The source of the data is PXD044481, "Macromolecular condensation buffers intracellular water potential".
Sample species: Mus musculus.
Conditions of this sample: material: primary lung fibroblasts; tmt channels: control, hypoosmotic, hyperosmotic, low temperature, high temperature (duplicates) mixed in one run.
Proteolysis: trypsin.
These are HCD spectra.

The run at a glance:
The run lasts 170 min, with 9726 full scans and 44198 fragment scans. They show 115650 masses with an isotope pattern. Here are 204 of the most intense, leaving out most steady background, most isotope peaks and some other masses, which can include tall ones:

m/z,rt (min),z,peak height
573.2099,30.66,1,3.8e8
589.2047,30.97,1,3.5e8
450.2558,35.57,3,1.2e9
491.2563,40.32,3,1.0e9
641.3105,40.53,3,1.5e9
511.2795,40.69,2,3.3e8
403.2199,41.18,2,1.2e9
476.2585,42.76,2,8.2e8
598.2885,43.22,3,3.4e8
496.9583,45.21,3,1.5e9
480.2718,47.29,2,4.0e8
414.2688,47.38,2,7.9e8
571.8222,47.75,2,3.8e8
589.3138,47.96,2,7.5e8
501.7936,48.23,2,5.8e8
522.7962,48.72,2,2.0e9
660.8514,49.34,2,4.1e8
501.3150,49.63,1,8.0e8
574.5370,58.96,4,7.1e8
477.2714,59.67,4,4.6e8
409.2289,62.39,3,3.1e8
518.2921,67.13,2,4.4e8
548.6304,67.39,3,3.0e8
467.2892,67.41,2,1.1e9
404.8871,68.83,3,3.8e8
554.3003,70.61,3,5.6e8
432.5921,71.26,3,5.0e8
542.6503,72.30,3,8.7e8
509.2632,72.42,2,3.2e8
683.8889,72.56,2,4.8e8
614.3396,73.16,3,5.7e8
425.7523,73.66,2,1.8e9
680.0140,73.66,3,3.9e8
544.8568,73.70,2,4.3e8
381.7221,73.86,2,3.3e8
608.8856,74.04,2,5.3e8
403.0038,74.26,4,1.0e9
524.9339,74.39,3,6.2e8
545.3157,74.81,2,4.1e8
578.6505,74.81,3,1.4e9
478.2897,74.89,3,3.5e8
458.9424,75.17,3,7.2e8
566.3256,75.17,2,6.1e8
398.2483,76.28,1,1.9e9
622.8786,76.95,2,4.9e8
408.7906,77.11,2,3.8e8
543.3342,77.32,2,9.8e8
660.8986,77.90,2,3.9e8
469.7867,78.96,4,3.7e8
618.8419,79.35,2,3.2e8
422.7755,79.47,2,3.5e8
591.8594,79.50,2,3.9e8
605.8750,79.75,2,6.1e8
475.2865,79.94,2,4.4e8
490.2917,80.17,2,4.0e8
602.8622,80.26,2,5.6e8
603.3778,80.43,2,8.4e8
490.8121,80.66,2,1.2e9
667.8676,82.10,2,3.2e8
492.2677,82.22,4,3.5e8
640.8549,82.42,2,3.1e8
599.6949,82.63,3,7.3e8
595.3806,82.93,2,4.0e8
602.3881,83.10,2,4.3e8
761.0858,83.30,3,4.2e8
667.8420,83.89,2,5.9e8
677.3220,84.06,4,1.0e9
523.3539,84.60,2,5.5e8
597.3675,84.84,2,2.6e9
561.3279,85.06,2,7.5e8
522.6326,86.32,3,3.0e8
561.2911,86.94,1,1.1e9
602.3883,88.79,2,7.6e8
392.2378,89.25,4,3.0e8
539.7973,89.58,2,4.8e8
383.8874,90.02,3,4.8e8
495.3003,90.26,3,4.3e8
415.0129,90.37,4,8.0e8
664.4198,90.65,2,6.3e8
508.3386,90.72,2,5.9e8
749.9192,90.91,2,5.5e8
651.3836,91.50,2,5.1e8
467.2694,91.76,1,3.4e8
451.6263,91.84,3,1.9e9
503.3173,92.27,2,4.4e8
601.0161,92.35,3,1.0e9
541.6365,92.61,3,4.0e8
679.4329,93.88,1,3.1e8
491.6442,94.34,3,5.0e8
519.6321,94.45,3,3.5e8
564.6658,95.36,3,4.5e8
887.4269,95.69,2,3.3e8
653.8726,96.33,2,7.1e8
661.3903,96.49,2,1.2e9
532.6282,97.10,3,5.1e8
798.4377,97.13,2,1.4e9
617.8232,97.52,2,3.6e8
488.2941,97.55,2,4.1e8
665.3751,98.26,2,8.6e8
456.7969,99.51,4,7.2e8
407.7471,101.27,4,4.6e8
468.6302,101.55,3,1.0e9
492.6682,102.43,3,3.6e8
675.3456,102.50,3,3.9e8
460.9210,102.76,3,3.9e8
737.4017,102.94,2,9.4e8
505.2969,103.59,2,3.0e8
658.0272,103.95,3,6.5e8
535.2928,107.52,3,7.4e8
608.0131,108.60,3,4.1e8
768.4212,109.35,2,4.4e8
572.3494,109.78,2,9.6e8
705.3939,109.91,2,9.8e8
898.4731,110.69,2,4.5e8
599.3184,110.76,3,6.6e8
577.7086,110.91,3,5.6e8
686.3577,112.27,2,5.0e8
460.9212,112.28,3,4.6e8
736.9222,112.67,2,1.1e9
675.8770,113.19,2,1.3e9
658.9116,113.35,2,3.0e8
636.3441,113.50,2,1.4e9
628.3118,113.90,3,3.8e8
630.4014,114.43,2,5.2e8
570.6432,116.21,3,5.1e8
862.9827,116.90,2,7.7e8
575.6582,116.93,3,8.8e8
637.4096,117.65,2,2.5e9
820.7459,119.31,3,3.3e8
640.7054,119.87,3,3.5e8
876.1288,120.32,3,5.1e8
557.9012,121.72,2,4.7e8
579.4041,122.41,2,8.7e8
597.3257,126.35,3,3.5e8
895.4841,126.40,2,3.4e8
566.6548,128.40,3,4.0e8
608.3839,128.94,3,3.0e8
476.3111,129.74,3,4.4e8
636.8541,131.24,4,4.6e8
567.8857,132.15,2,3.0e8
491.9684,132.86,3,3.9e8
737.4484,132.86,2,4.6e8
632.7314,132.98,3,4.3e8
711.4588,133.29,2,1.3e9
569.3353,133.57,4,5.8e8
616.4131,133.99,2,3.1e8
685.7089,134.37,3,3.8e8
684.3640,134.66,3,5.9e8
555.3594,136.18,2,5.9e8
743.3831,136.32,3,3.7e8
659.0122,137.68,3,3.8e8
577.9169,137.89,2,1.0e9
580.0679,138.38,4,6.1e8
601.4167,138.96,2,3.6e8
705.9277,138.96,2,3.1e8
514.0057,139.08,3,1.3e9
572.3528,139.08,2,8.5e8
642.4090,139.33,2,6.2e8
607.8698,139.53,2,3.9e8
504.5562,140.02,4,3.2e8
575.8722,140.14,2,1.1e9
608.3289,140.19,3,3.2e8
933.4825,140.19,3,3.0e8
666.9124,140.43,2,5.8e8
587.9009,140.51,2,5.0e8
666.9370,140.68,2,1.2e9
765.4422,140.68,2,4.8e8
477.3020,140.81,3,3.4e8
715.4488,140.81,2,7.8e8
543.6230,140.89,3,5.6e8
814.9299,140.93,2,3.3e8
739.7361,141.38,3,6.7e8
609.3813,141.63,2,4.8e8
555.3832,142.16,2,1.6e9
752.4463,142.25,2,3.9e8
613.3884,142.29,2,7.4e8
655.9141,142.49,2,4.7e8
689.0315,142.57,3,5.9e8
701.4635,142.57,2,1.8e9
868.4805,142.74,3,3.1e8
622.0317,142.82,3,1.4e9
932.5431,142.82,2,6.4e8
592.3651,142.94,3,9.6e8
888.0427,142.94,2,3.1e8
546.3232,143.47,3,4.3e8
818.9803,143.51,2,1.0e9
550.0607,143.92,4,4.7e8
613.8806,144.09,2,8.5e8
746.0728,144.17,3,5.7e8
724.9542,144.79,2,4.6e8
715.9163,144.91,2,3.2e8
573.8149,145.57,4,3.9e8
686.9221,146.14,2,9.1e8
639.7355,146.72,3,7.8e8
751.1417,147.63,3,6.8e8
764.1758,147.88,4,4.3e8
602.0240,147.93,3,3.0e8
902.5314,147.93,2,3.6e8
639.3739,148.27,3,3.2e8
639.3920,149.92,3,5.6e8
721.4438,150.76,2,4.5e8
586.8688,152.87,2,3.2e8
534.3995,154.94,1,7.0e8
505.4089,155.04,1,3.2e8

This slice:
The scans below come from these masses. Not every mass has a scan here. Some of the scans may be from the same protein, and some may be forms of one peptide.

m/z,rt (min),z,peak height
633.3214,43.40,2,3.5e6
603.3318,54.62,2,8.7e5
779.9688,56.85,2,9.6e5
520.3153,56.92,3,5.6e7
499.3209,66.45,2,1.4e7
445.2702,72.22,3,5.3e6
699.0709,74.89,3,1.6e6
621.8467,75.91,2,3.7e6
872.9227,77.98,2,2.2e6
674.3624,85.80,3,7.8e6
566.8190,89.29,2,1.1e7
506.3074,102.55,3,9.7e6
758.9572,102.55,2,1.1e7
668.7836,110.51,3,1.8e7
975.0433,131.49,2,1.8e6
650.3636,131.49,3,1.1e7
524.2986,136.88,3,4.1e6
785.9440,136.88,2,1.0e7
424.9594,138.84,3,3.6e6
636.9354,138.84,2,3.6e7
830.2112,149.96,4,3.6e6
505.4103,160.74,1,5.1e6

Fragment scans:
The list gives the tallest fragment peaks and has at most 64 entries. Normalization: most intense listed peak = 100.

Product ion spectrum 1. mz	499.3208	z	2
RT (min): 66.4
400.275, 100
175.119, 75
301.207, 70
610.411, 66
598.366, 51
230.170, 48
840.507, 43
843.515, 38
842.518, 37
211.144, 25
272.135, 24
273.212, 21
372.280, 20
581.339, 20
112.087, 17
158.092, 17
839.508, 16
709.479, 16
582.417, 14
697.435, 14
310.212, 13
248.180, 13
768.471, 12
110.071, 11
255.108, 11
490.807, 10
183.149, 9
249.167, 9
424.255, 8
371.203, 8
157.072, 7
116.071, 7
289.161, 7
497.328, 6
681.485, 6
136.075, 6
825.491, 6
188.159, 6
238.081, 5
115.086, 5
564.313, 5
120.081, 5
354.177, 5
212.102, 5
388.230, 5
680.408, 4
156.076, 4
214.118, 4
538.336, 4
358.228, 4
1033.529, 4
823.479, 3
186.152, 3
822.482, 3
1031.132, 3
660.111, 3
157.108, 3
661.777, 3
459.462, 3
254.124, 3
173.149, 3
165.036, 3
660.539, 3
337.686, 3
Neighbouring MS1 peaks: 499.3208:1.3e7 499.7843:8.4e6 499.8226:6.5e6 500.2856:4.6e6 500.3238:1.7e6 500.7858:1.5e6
ID: (tmt)-AVPLVNR, probability 99%
Protein: Tumor necrosis factor alpha-induced protein 3 (Tnfaip3, Q60769)
Fragment ions: imm R-NH3 = 112.087, y1-H2O = 157.108, y1-NH3 = 158.092, y1 = 175.119, internal PL-CO = 183.149, internal PL = 211.144, internal VN = 214.118, tag ion = 230.170, y2-NH3 = 272.135, a1 = 273.212, y2 = 289.161, b1 = 301.207, internal VPL = 310.212, y3-NH3 = 371.203, a2 = 372.280, y3 = 388.230, b2 = 400.275, internal PLVN = 424.255, parent-NH3 2+ = 490.807, b3 = 497.328, y5-NH3 = 581.339, a4 = 582.417, y5 = 598.366, b4 = 610.411, y6-NH3 = 680.408, a5 = 681.485, y6 = 697.435, b5 = 709.479

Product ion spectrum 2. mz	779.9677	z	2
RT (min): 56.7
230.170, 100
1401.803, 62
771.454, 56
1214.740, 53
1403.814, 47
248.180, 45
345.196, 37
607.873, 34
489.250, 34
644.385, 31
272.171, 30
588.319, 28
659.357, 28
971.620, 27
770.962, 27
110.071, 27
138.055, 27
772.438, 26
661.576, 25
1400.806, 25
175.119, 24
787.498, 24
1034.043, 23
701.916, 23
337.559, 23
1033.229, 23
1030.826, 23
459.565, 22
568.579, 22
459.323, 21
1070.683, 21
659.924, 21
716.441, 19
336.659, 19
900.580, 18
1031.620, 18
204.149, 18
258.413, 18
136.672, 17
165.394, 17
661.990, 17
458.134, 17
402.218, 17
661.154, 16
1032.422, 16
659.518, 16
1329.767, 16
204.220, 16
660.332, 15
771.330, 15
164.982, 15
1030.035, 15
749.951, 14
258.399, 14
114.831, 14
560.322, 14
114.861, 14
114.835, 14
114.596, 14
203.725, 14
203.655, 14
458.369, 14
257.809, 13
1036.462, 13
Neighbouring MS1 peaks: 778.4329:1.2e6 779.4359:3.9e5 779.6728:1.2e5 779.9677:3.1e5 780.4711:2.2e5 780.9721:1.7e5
ID: (tmt)-DGSVAIASK(tmt)PR, probability 99%
Protein: Succinyl-CoA:3-ketoacid coenzyme A transferase 1, mitochondrial (Oxct1, Q9D0K2)
Fragment ions: y1 = 175.119, tag ion = 230.170, y2 = 272.171, b1 = 345.196, b2 = 402.218, b3 = 489.250, a4 = 560.322, b4 = 588.319, y10 2+ = 607.873, b9 2+ = 644.385, b5 = 659.357, parent-H2O 2+ = 770.962, parent-NH3 2+ = 771.454, b6 = 772.438, y5 = 787.498, y6 = 900.580, y7 = 971.620, y8 = 1070.683, y10 = 1214.740

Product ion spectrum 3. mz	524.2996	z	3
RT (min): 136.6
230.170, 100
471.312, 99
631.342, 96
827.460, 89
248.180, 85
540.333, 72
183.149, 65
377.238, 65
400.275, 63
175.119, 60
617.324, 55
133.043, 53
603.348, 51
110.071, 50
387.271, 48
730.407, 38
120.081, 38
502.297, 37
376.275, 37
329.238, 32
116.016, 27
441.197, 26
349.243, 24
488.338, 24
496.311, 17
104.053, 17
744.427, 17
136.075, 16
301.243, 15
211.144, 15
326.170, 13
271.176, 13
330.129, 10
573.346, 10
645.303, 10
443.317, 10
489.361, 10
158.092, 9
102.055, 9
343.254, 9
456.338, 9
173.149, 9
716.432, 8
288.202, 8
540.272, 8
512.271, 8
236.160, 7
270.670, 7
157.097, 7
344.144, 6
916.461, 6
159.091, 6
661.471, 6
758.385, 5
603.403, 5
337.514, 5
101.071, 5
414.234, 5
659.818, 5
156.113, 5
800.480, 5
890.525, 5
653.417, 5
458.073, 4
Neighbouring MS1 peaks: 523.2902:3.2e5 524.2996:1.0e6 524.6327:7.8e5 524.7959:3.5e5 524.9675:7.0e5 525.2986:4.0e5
ID: (tmt)-VAAC(cam)LPIDDVLR, probability 99%
Protein: Protein cereblon (Crbn, Q8C7D2)
Fragment ions: imm C(cam) = 133.043, y1-NH3 = 158.092, y1 = 175.119, internal LP-CO = 183.149, internal LP = 211.144, tag ion = 230.170, y2-NH3 = 271.176, y2 = 288.202, a1 = 301.243, internal PID = 326.170, b1 = 329.238, internal DDV = 330.129, internal IDD = 344.144, y3 = 387.271, b2 = 400.275, y7 2+ = 414.234, internal PIDD = 441.197, a3 = 443.317, b3 = 471.312, y4 = 502.297, a4 = 603.348, y5 = 617.324, b4 = 631.342, a5 = 716.432, y6 = 730.407, b5 = 744.427, y7 = 827.460

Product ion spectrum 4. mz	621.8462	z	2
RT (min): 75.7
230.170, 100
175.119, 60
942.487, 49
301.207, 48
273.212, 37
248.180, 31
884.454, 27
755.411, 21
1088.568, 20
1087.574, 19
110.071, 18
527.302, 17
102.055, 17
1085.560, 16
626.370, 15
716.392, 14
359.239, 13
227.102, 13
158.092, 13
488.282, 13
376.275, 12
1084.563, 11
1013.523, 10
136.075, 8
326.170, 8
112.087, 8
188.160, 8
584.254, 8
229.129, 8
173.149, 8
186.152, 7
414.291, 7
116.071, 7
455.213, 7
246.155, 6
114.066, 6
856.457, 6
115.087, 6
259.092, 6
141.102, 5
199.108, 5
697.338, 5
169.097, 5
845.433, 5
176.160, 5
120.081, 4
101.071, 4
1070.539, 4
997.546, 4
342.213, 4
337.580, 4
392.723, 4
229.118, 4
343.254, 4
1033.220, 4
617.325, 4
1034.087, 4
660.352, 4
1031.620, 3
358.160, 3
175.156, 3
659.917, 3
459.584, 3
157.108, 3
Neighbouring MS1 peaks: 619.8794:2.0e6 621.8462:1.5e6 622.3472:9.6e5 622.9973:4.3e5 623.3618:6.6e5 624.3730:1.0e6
ID: (tmt)-APEVEELAR, probability 99%
Protein: Nestin (Nes, Q6P5H2)
Fragment ions: imm E = 102.055, imm R-NH3 = 112.087, y1-H2O = 157.108, y1-NH3 = 158.092, y1 = 175.119, internal PE-CO = 199.108, internal PE = 227.102, internal EV = 229.118, y2-NH3 = 229.129, tag ion = 230.170, y2 = 246.155, internal EE = 259.092, a1 = 273.212, b1 = 301.207, internal PEV = 326.170, y3-NH3 = 342.213, internal EVE = 358.160, y3 = 359.239, internal PEVE = 455.213, y4 = 488.282, b3 = 527.302, internal PEVEE = 584.254, y5 = 617.325, b4 = 626.370, internal PEVEEL = 697.338, y6 = 716.392, b5 = 755.411, y7 = 845.433, a6 = 856.457, b6 = 884.454, y8 = 942.487, b7 = 997.546

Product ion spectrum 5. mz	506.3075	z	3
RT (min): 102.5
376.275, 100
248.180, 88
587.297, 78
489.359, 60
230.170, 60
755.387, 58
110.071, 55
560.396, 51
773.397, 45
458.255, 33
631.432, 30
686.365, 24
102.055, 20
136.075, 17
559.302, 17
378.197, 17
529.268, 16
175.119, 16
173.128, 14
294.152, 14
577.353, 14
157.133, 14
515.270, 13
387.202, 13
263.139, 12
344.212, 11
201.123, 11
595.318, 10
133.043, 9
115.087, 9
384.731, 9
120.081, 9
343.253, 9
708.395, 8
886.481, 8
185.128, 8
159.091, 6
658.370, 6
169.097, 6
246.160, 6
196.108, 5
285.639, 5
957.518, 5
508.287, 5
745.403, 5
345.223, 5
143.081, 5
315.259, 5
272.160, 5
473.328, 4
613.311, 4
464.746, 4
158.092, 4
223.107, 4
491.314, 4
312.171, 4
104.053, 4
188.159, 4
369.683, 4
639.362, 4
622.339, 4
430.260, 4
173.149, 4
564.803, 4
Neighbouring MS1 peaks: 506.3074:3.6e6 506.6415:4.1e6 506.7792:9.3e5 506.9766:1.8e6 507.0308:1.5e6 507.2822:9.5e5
ID: (tmt)-NNEVSLAALK(tmt), probability 99%
Protein: Protein MON2 homolog (Mon2, Q80TL7)
Fragment ions: imm E = 102.055, internal AA-CO = 115.087, internal AA = 143.081, internal LA-CO = 157.133, internal SL-CO = 173.128, internal LA = 185.128, internal SL = 201.123, tag ion = 230.170, internal SLA = 272.160, b1 = 344.212, y1 = 376.275, a2 = 430.260, b2 = 458.255, y2 = 489.359, a3 = 559.302, y3 = 560.396, b3 = 587.297, y4 = 631.432, a4 = 658.370, b4 = 686.365, a5 = 745.403, b5-H2O = 755.387, b5 = 773.397, b6 = 886.481, b7 = 957.518

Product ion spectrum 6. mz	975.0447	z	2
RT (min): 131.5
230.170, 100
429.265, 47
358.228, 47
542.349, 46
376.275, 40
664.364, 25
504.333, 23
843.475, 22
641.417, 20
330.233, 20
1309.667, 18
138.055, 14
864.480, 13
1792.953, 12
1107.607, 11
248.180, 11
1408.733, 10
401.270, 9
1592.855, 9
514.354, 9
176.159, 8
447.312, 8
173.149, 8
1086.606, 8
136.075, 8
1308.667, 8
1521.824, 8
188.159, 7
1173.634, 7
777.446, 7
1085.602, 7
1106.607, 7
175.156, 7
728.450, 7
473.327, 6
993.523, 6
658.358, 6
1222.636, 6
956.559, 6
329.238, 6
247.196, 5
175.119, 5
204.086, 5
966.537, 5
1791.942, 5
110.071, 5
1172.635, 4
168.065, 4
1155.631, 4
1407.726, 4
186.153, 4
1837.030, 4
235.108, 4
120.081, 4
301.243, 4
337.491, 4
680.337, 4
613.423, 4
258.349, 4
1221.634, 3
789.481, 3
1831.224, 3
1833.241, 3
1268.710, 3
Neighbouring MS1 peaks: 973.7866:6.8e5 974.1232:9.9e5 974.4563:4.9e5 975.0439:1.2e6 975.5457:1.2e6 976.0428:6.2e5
ID: (tmt)-QALVSDLESIC(cam)GAK(tmt), probability 99%
Protein: Tripartite motif-containing protein 3 (Trim3, Q9R1R2)
Fragment ions: tag ion = 230.170, a1 = 330.233, b1 = 358.228, y1 = 376.275, a2 = 401.270, b2 = 429.265, y2 = 447.312, y3 = 504.333, a3 = 514.354, b3 = 542.349, a4 = 613.423, b4 = 641.417, y4 = 664.364, b5 = 728.450, y5 = 777.446, b6 = 843.475, y6 = 864.480, b7 = 956.559, y7 = 993.523, b8 = 1085.602, b8 M+1 = 1086.606, y8 = 1106.607, b9 = 1172.635, y9 = 1221.634, y10 = 1308.667, y11 = 1407.726

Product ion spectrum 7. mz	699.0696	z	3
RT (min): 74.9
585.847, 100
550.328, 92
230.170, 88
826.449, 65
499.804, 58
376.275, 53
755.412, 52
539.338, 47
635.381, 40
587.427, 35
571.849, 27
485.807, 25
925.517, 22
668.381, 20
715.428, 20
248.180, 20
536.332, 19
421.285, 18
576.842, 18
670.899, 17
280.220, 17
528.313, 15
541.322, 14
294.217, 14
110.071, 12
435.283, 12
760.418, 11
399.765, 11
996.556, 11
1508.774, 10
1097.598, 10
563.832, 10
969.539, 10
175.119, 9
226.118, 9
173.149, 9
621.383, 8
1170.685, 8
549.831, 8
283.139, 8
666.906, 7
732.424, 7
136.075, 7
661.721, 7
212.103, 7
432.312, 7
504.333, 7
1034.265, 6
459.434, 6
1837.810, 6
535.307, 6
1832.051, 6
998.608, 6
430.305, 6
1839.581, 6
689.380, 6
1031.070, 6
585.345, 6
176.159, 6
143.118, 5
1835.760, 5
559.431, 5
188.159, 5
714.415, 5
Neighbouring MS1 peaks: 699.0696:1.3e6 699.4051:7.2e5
ID: (tmt)-K(tmt)PNAETAVASEYK(tmt), probability 99%
Protein: Wings apart-like protein homolog (Wapl, Q65Z40)
Fragment ions: imm Y = 136.075, internal PN = 212.103, tag ion = 230.170, internal PNA = 283.139, b1 2+ = 294.217, y1 = 376.275, b3 2+ = 399.765, b4 2+ = 435.283, b5 2+ = 499.804, y2 = 539.338, b6-H2O 2+ = 541.322, b6 2+ = 550.328, a1 = 559.431, b7-H2O 2+ = 576.842, b7 2+ = 585.847, b1 = 587.427, b8 2+ = 635.381, y3 = 668.381, b9 2+ = 670.899, b10 2+ = 714.415, y4 = 755.412, y5 = 826.449, y6 = 925.517, y7 = 996.556, b5 = 998.608, y8 = 1097.598, b7 = 1170.685, y12 = 1508.774

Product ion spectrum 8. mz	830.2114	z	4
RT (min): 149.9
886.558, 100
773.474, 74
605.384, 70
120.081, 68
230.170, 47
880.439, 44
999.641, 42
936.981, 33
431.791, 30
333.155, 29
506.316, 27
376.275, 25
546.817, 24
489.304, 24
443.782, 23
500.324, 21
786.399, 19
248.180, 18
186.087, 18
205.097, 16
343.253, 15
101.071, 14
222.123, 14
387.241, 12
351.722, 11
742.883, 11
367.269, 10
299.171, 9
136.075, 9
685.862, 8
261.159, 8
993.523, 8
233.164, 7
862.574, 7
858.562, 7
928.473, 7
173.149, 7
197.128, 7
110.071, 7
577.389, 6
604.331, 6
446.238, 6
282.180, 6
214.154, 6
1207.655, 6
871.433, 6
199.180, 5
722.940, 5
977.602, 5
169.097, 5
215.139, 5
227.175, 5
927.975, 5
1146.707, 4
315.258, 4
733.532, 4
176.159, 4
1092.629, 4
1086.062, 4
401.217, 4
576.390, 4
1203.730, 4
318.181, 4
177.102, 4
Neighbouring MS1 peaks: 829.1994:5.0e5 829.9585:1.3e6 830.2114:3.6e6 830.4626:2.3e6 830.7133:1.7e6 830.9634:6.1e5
ID: (tmt)-IYVPALIFGQLLTSSNYDDDEK(tmt)K(tmt) at M+1, probability 99%
Protein: DNA topoisomerase 2-alpha (Top2a, Q01320)
Fragment ions: imm Q = 101.071, imm F = 120.081, imm Y = 136.075, internal PA = 169.097, internal FG-CO = 177.102, internal GQ = 186.087, internal VP = 197.128, internal LI-CO = 199.180, internal FG = 205.097, internal LT = 215.139, internal LI = 227.175, tag ion = 230.170, internal IF-CO = 233.164, internal IF = 261.159, internal PAL = 282.180, internal GQL = 299.171, a1 = 315.258, internal IFG = 318.181, internal FGQ = 333.155, b1 = 343.253, y2 2+ = 367.269, y1 = 376.275, y3 2+ = 431.791, internal IFGQ = 446.238, y4 2+ = 489.304, b2 = 506.316, y5 2+ = 546.817, a3 = 577.389, y6 2+ = 604.331, b3 = 605.384, y7 2+ = 685.862, y2 = 733.532, y8 2+ = 742.883, b5 = 773.474, y9 2+ = 786.399, a6 = 858.562, y3 = 862.574, y11-H2O 2+ = 871.433, y11 2+ = 880.439, b6 = 886.558, y12-H2O 2+ = 927.975, y12-NH3 2+ = 928.473, y12 2+ = 936.981, y4 = 977.602, y13 2+ = 993.523, b7 = 999.641, y15 2+ = 1086.062, y5 = 1092.629, b8 = 1146.707, b9 = 1203.730, y6 = 1207.655

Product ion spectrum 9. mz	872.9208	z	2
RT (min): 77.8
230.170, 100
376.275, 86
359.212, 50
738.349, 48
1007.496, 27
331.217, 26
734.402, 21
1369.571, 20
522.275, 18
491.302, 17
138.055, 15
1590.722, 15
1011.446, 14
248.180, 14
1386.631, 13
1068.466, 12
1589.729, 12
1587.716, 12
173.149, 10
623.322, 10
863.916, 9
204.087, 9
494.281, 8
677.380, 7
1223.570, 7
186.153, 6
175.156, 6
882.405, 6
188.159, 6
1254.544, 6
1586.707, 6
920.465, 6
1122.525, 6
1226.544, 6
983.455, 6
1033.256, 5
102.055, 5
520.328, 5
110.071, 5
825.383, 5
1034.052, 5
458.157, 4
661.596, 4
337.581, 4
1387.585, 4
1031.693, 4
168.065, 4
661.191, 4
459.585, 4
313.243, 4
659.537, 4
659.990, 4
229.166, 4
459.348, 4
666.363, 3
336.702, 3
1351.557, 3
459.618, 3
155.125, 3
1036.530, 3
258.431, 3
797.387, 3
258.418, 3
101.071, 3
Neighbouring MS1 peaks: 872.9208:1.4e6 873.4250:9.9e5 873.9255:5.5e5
ID: (tmt)-EYTDSGEGWDK(tmt), probability 99%
Protein: Uncharacterized protein (1810009N02Rik, Q9D927)
Fragment ions: imm E = 102.055, tag ion = 230.170, a1 = 331.217, b1 = 359.212, y1 = 376.275, y2 = 491.302, a2 = 494.281, b2 = 522.275, b3 = 623.322, y3 = 677.380, y4 = 734.402, b4 = 738.349, a5 = 797.387, b5 = 825.383, parent-H2O 2+ = 863.916, b6 = 882.405, y6 = 920.465, a7 = 983.455, y7 = 1007.496, b7 = 1011.446, b8 = 1068.466, y8 = 1122.525, y9 = 1223.570, a9 = 1226.544, b9 = 1254.544, b10-H2O = 1351.557, b10 = 1369.571, y10 = 1386.631

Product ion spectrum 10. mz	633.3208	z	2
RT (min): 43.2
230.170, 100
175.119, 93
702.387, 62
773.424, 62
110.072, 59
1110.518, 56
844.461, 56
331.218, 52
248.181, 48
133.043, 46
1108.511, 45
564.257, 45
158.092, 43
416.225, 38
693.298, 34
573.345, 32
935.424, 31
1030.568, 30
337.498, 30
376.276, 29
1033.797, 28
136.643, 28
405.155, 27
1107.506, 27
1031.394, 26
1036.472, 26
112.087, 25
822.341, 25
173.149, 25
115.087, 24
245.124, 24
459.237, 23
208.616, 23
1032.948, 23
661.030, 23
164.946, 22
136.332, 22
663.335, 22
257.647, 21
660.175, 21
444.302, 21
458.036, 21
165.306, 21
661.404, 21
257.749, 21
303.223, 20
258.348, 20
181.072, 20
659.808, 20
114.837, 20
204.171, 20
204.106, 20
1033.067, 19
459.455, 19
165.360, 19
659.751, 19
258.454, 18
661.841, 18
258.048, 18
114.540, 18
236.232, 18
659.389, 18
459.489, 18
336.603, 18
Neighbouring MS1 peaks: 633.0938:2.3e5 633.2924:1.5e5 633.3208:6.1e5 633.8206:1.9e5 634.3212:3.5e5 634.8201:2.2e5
ID: (tmt)-TIEEAAC(cam)SR, probability 99%
Protein: Nestin (Nes, Q6P5H2)
Fragment ions: imm R-NH3 = 112.087, imm C(cam) = 133.043, y1-NH3 = 158.092, y1 = 175.119, tag ion = 230.170, y2-NH3 = 245.124, a1 = 303.223, b1 = 331.218, y3-NH3 = 405.155, b2 = 444.302, y5 = 564.257, b3 = 573.345, y6 = 693.298, b4 = 702.387, b5 = 773.424, y7 = 822.341, b6 = 844.461, y8 = 935.424

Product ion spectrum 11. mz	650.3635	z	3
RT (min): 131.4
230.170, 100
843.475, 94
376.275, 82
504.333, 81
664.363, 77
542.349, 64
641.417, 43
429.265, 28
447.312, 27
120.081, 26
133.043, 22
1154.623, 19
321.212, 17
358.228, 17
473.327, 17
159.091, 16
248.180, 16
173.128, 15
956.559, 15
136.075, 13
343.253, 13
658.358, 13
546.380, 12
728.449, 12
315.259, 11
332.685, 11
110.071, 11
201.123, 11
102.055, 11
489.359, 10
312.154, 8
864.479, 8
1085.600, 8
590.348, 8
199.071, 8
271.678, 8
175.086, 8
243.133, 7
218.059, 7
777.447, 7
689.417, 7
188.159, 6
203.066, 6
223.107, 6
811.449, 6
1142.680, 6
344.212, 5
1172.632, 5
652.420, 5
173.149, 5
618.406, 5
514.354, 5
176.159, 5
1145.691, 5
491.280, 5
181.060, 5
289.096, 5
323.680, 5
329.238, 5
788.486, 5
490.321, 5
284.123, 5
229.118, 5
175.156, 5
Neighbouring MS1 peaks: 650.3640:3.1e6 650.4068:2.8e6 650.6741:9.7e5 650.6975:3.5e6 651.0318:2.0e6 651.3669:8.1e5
Same neutral mass as scan 6, in a different charge state and at about the same time. Recurring here: that scan's b8, b9, y1, y2, y3, y4, y5 and y6.
ID: (tmt)-QALVSDLESIC(cam)GAK(tmt), probability 99%
Protein: Tripartite motif-containing protein 3 (Trim3, Q9R1R2)
Fragment ions: imm E = 102.055, imm C(cam) = 133.043, internal SI-CO = 173.128, internal SI = 201.123, internal SD = 203.066, internal C(cam)G = 218.059, internal DL = 229.118, tag ion = 230.170, internal LE = 243.133, internal C(cam)GA = 289.096, y4 2+ = 332.685, b1 = 358.228, y1 = 376.275, b2 = 429.265, y2 = 447.312, y3 = 504.333, a3 = 514.354, b3 = 542.349, b4 = 641.417, y4 = 664.363, b5 = 728.449, y5 = 777.447, b6 = 843.475, y6 = 864.479, b7 = 956.559, b8 = 1085.600, b9-H2O = 1154.623, b9 = 1172.632

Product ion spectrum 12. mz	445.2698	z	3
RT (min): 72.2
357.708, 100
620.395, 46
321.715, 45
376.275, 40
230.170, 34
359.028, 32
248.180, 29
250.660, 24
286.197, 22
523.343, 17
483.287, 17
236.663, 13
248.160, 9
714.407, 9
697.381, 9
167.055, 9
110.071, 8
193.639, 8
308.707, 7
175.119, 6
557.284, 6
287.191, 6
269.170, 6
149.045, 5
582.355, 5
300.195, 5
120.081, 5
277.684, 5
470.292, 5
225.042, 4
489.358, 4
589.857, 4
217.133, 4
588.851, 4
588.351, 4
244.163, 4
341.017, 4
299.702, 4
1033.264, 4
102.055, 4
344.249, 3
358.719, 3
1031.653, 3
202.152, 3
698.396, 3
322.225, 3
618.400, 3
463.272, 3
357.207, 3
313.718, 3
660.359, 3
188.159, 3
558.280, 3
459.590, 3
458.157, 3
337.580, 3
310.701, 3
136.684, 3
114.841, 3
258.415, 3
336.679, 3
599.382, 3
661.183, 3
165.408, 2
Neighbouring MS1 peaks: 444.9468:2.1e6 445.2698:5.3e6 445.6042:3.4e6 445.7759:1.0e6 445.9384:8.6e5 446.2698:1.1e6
ID: (tmt)-RNVDPFK(tmt), probability 99%
Protein: Plexin domain-containing protein 2 (Plxdc2, Q9DC11)
Fragment ions: imm F = 120.081, b1 2+ = 193.639, tag ion = 230.170, b2 2+ = 250.660, b3 2+ = 300.195, y3 2+ = 310.701, b4 2+ = 357.708, y1 = 376.275, b2-NH3 = 483.287, y2 = 523.343, b3-NH3 = 582.355, b3 = 599.382, y3 = 620.395, b4-NH3 = 697.381, b4 = 714.407

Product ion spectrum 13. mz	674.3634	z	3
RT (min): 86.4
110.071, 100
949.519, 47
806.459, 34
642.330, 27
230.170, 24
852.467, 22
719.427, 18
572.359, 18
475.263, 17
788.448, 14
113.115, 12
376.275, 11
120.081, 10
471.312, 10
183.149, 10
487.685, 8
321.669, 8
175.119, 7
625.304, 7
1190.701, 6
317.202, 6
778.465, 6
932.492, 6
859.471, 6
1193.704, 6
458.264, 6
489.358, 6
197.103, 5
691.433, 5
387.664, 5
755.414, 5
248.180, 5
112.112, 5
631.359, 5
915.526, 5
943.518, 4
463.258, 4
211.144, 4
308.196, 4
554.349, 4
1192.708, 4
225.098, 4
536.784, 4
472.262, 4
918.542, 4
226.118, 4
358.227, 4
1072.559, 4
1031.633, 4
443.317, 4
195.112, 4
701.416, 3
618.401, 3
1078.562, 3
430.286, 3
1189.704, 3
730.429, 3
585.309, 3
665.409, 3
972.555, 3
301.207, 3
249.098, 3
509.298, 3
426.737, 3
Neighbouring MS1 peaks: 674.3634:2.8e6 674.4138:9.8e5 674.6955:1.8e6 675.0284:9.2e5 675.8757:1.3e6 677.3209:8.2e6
ID: (tmt)-AGLTFSHEPPLPQNQR, probability 99%
Protein: Protein MON2 homolog (Mon2, Q80TL7)
Fragment ions: imm H = 110.071, imm F = 120.081, y1 = 175.119, internal PL-CO = 183.149, internal PP = 195.112, internal SH-CO = 197.103, internal PL = 211.144, internal SH = 225.098, internal PQ = 226.118, tag ion = 230.170, b1 = 301.207, internal PPL = 308.196, y5 2+ = 321.669, b2 = 358.227, y7 2+ = 426.737, a3 = 443.317, b7-H2O 2+ = 463.258, b3 = 471.312, b7 2+ = 472.262, y8 2+ = 475.263, b8 2+ = 536.784, b4-H2O = 554.349, b4 = 572.359, b9 2+ = 585.309, y5-NH3 = 625.304, y5 = 642.330, a5 = 691.433, b5-H2O = 701.416, b5 = 719.427, y6 = 755.414, a6 = 778.465, b6-H2O = 788.448, b6 = 806.459, y7 = 852.467, a7 = 915.526, y8-NH3 = 932.492, b7 = 943.518, y8 = 949.519, b8 = 1072.559, y9 = 1078.562

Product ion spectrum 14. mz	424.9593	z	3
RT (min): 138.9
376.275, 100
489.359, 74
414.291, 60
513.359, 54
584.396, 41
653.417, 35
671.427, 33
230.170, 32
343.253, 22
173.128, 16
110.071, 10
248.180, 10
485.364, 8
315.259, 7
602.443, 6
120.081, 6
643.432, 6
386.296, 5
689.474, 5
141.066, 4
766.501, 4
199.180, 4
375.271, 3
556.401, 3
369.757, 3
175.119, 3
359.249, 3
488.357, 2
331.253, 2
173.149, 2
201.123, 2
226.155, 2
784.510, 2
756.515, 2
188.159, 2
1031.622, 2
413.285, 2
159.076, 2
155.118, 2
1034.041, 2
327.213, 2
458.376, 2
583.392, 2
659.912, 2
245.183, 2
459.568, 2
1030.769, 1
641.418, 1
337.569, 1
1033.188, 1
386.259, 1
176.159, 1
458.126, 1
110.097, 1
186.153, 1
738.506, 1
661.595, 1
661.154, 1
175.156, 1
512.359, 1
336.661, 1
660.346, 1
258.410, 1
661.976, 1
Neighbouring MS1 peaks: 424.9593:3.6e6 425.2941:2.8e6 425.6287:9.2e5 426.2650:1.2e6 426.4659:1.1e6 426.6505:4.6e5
ID: (tmt)-LAVASLLK(tmt), probability 99%
Protein: Protein MON2 homolog (Mon2, Q80TL7)
Fragment ions: internal AS-H2O = 141.066, internal AS = 159.076, internal SL-CO = 173.128, internal SL = 201.123, tag ion = 230.170, y2 2+ = 245.183, a1 = 315.259, b1 = 343.253, y1-NH3 = 359.249, y1 = 376.275, a2 = 386.296, b2 = 414.291, a3 = 485.364, y2 = 489.359, b3 = 513.359, a4 = 556.401, b4 = 584.396, y3 = 602.443, a5 = 643.432, b5-H2O = 653.417, b5 = 671.427, y4 = 689.474, a6 = 756.515, b6-H2O = 766.501, b6 = 784.510

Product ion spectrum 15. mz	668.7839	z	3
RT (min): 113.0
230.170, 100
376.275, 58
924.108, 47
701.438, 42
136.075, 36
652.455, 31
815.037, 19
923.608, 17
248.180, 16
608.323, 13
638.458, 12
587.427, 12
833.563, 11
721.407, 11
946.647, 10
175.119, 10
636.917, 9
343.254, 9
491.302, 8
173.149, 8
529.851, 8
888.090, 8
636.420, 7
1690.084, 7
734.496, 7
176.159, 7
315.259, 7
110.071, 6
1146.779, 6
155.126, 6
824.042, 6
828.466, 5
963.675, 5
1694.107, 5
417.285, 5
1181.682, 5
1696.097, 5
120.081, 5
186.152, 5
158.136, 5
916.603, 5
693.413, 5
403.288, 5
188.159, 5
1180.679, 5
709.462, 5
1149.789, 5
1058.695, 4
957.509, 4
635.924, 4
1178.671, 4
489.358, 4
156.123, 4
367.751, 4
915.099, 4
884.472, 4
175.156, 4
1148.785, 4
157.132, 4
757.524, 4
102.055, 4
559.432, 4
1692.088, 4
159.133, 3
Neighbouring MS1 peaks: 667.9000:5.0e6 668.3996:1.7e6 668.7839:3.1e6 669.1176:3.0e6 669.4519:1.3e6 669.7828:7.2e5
ID: (tmt)-K(tmt)FVIK(tmt)PIDK(tmt), probability 99%
Protein: Moesin (Msn, P26041) (or a close relative)
Fragment ions: imm F = 120.081, tag ion = 230.170, b2 2+ = 367.751, y1 = 376.275, b3 2+ = 417.285, y2 = 491.302, y5 2+ = 529.851, a1 = 559.432, b1 = 587.427, y7 2+ = 635.924, b5 2+ = 652.455, y4 = 701.438, y8 2+ = 709.462, b2 = 734.496, b7 2+ = 757.524, b8 2+ = 815.037, b3 = 833.563, b4 = 946.647, y5 = 1058.695

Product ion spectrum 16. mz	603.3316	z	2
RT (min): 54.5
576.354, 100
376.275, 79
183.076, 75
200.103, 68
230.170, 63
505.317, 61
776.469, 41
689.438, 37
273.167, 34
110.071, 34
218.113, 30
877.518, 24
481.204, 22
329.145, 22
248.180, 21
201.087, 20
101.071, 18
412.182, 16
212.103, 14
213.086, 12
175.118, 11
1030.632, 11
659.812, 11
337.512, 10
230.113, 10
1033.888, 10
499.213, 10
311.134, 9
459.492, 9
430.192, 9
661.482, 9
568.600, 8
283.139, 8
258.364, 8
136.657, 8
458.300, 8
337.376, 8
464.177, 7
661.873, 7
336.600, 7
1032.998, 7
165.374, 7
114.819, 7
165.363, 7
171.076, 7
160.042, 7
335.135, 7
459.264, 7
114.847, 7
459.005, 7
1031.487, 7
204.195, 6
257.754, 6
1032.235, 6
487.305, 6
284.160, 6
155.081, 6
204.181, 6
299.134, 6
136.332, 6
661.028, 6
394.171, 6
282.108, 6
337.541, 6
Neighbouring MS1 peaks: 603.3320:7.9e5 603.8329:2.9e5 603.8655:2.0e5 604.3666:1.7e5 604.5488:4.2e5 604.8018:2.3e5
ID: (ac)-SAQTSLAEK(tmt), probability 99%
Protein: Zinc finger FYVE domain-containing protein 1 (Zfyve1, Q810J8)
Fragment ions: imm Q = 101.071, b2-H2O = 183.076, internal AQ = 200.103, b2 = 201.087, internal QT-H2O = 212.103, internal QT = 230.113, tag ion = 230.170, b3-H2O = 311.134, b3 = 329.145, y1 = 376.275, b4-H2O = 412.182, b4 = 430.192, y2-H2O = 487.305, b5-H2O = 499.213, y2 = 505.317, y3 = 576.354, y4 = 689.438, y5 = 776.469, y6 = 877.518

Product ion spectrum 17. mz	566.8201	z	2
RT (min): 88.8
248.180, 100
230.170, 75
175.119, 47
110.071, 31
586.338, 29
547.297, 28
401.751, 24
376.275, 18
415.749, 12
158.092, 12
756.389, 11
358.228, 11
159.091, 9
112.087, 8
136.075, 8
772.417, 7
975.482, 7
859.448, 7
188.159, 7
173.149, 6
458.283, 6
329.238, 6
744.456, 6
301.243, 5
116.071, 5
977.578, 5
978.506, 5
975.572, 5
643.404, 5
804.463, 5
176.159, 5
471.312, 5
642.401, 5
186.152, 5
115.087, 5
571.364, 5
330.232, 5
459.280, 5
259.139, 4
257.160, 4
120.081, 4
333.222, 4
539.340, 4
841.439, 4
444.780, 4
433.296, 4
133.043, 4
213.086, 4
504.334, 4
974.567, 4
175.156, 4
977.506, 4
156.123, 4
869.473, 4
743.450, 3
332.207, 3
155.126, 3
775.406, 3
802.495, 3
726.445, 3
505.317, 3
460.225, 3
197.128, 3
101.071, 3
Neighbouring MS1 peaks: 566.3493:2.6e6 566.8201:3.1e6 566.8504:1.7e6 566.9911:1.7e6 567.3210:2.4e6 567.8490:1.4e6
ID: (tmt)-QLDWSVR, probability 99%
Protein: Ceramide synthase 5 (Cers5, Q9D6K9)
Fragment ions: imm Q = 101.071, imm R-NH3 = 112.087, y1-NH3 = 158.092, imm W = 159.091, y1 = 175.119, tag ion = 230.170, y2-NH3 = 257.160, a1 = 330.232, b1 = 358.228, b2 = 471.312, y4 = 547.297, b3 = 586.338, b4 = 772.417, y6 = 775.406, b5-H2O = 841.439, b5 = 859.448

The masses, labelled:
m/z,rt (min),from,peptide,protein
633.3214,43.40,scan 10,(tmt)-TIEEAAC(cam)SR,Nes
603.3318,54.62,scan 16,(ac)-SAQTSLAEK(tmt),Zfyve1
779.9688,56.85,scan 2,(tmt)-DGSVAIASK(tmt)PR,Oxct1
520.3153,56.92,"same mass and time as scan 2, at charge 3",(tmt)-DGSVAIASK(tmt)PR,Oxct1
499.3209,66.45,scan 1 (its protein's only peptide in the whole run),(tmt)-AVPLVNR,Tnfaip3 (rests on one peptide)
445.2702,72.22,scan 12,(tmt)-RNVDPFK(tmt),Plxdc2
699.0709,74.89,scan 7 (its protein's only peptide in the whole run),(tmt)-K(tmt)PNAETAVASEYK(tmt),Wapl (rests on one peptide)
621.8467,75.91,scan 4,(tmt)-APEVEELAR,Nes
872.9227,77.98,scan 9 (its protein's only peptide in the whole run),(tmt)-EYTDSGEGWDK(tmt),Uncharacterized protein (Q9D927) (rests on one peptide)
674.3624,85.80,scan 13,(tmt)-AGLTFSHEPPLPQNQR,Mon2
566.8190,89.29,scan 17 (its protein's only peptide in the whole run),(tmt)-QLDWSVR,Cers5 (rests on one peptide)
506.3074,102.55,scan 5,(tmt)-NNEVSLAALK(tmt),Mon2
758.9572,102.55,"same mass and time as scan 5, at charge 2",(tmt)-NNEVSLAALK(tmt),Mon2
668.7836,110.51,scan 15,(tmt)-K(tmt)FVIK(tmt)PIDK(tmt),Msn (or a close relative)
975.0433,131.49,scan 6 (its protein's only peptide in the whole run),(tmt)-QALVSDLESIC(cam)GAK(tmt),Trim3 (rests on one peptide)
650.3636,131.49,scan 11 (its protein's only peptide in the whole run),(tmt)-QALVSDLESIC(cam)GAK(tmt),Trim3 (rests on one peptide)
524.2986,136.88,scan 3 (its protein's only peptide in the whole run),(tmt)-VAAC(cam)LPIDDVLR,Crbn (rests on one peptide)
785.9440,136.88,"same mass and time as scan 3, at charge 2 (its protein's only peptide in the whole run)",(tmt)-VAAC(cam)LPIDDVLR,Crbn (rests on one peptide)
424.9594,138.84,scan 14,(tmt)-LAVASLLK(tmt),Mon2
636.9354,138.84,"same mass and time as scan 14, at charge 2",(tmt)-LAVASLLK(tmt),Mon2
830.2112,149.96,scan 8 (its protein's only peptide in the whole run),(tmt)-IYVPALIFGQLLTSSNYDDDEK(tmt)K(tmt) at M+1,Top2a (rests on one peptide)
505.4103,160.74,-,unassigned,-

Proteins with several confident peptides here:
- Scans 4 and 10: 2 peptides of Nestin (Nes, Q6P5H2). These scans cover residues 105-113 and 173-181 of its 1864 residues.
- Scans 5, 13 and 14: 3 peptides of Protein MON2 homolog (Mon2, Q80TL7). These scans cover residues 843-858, 1156-1165 and 1459-1466 of its 1715 residues.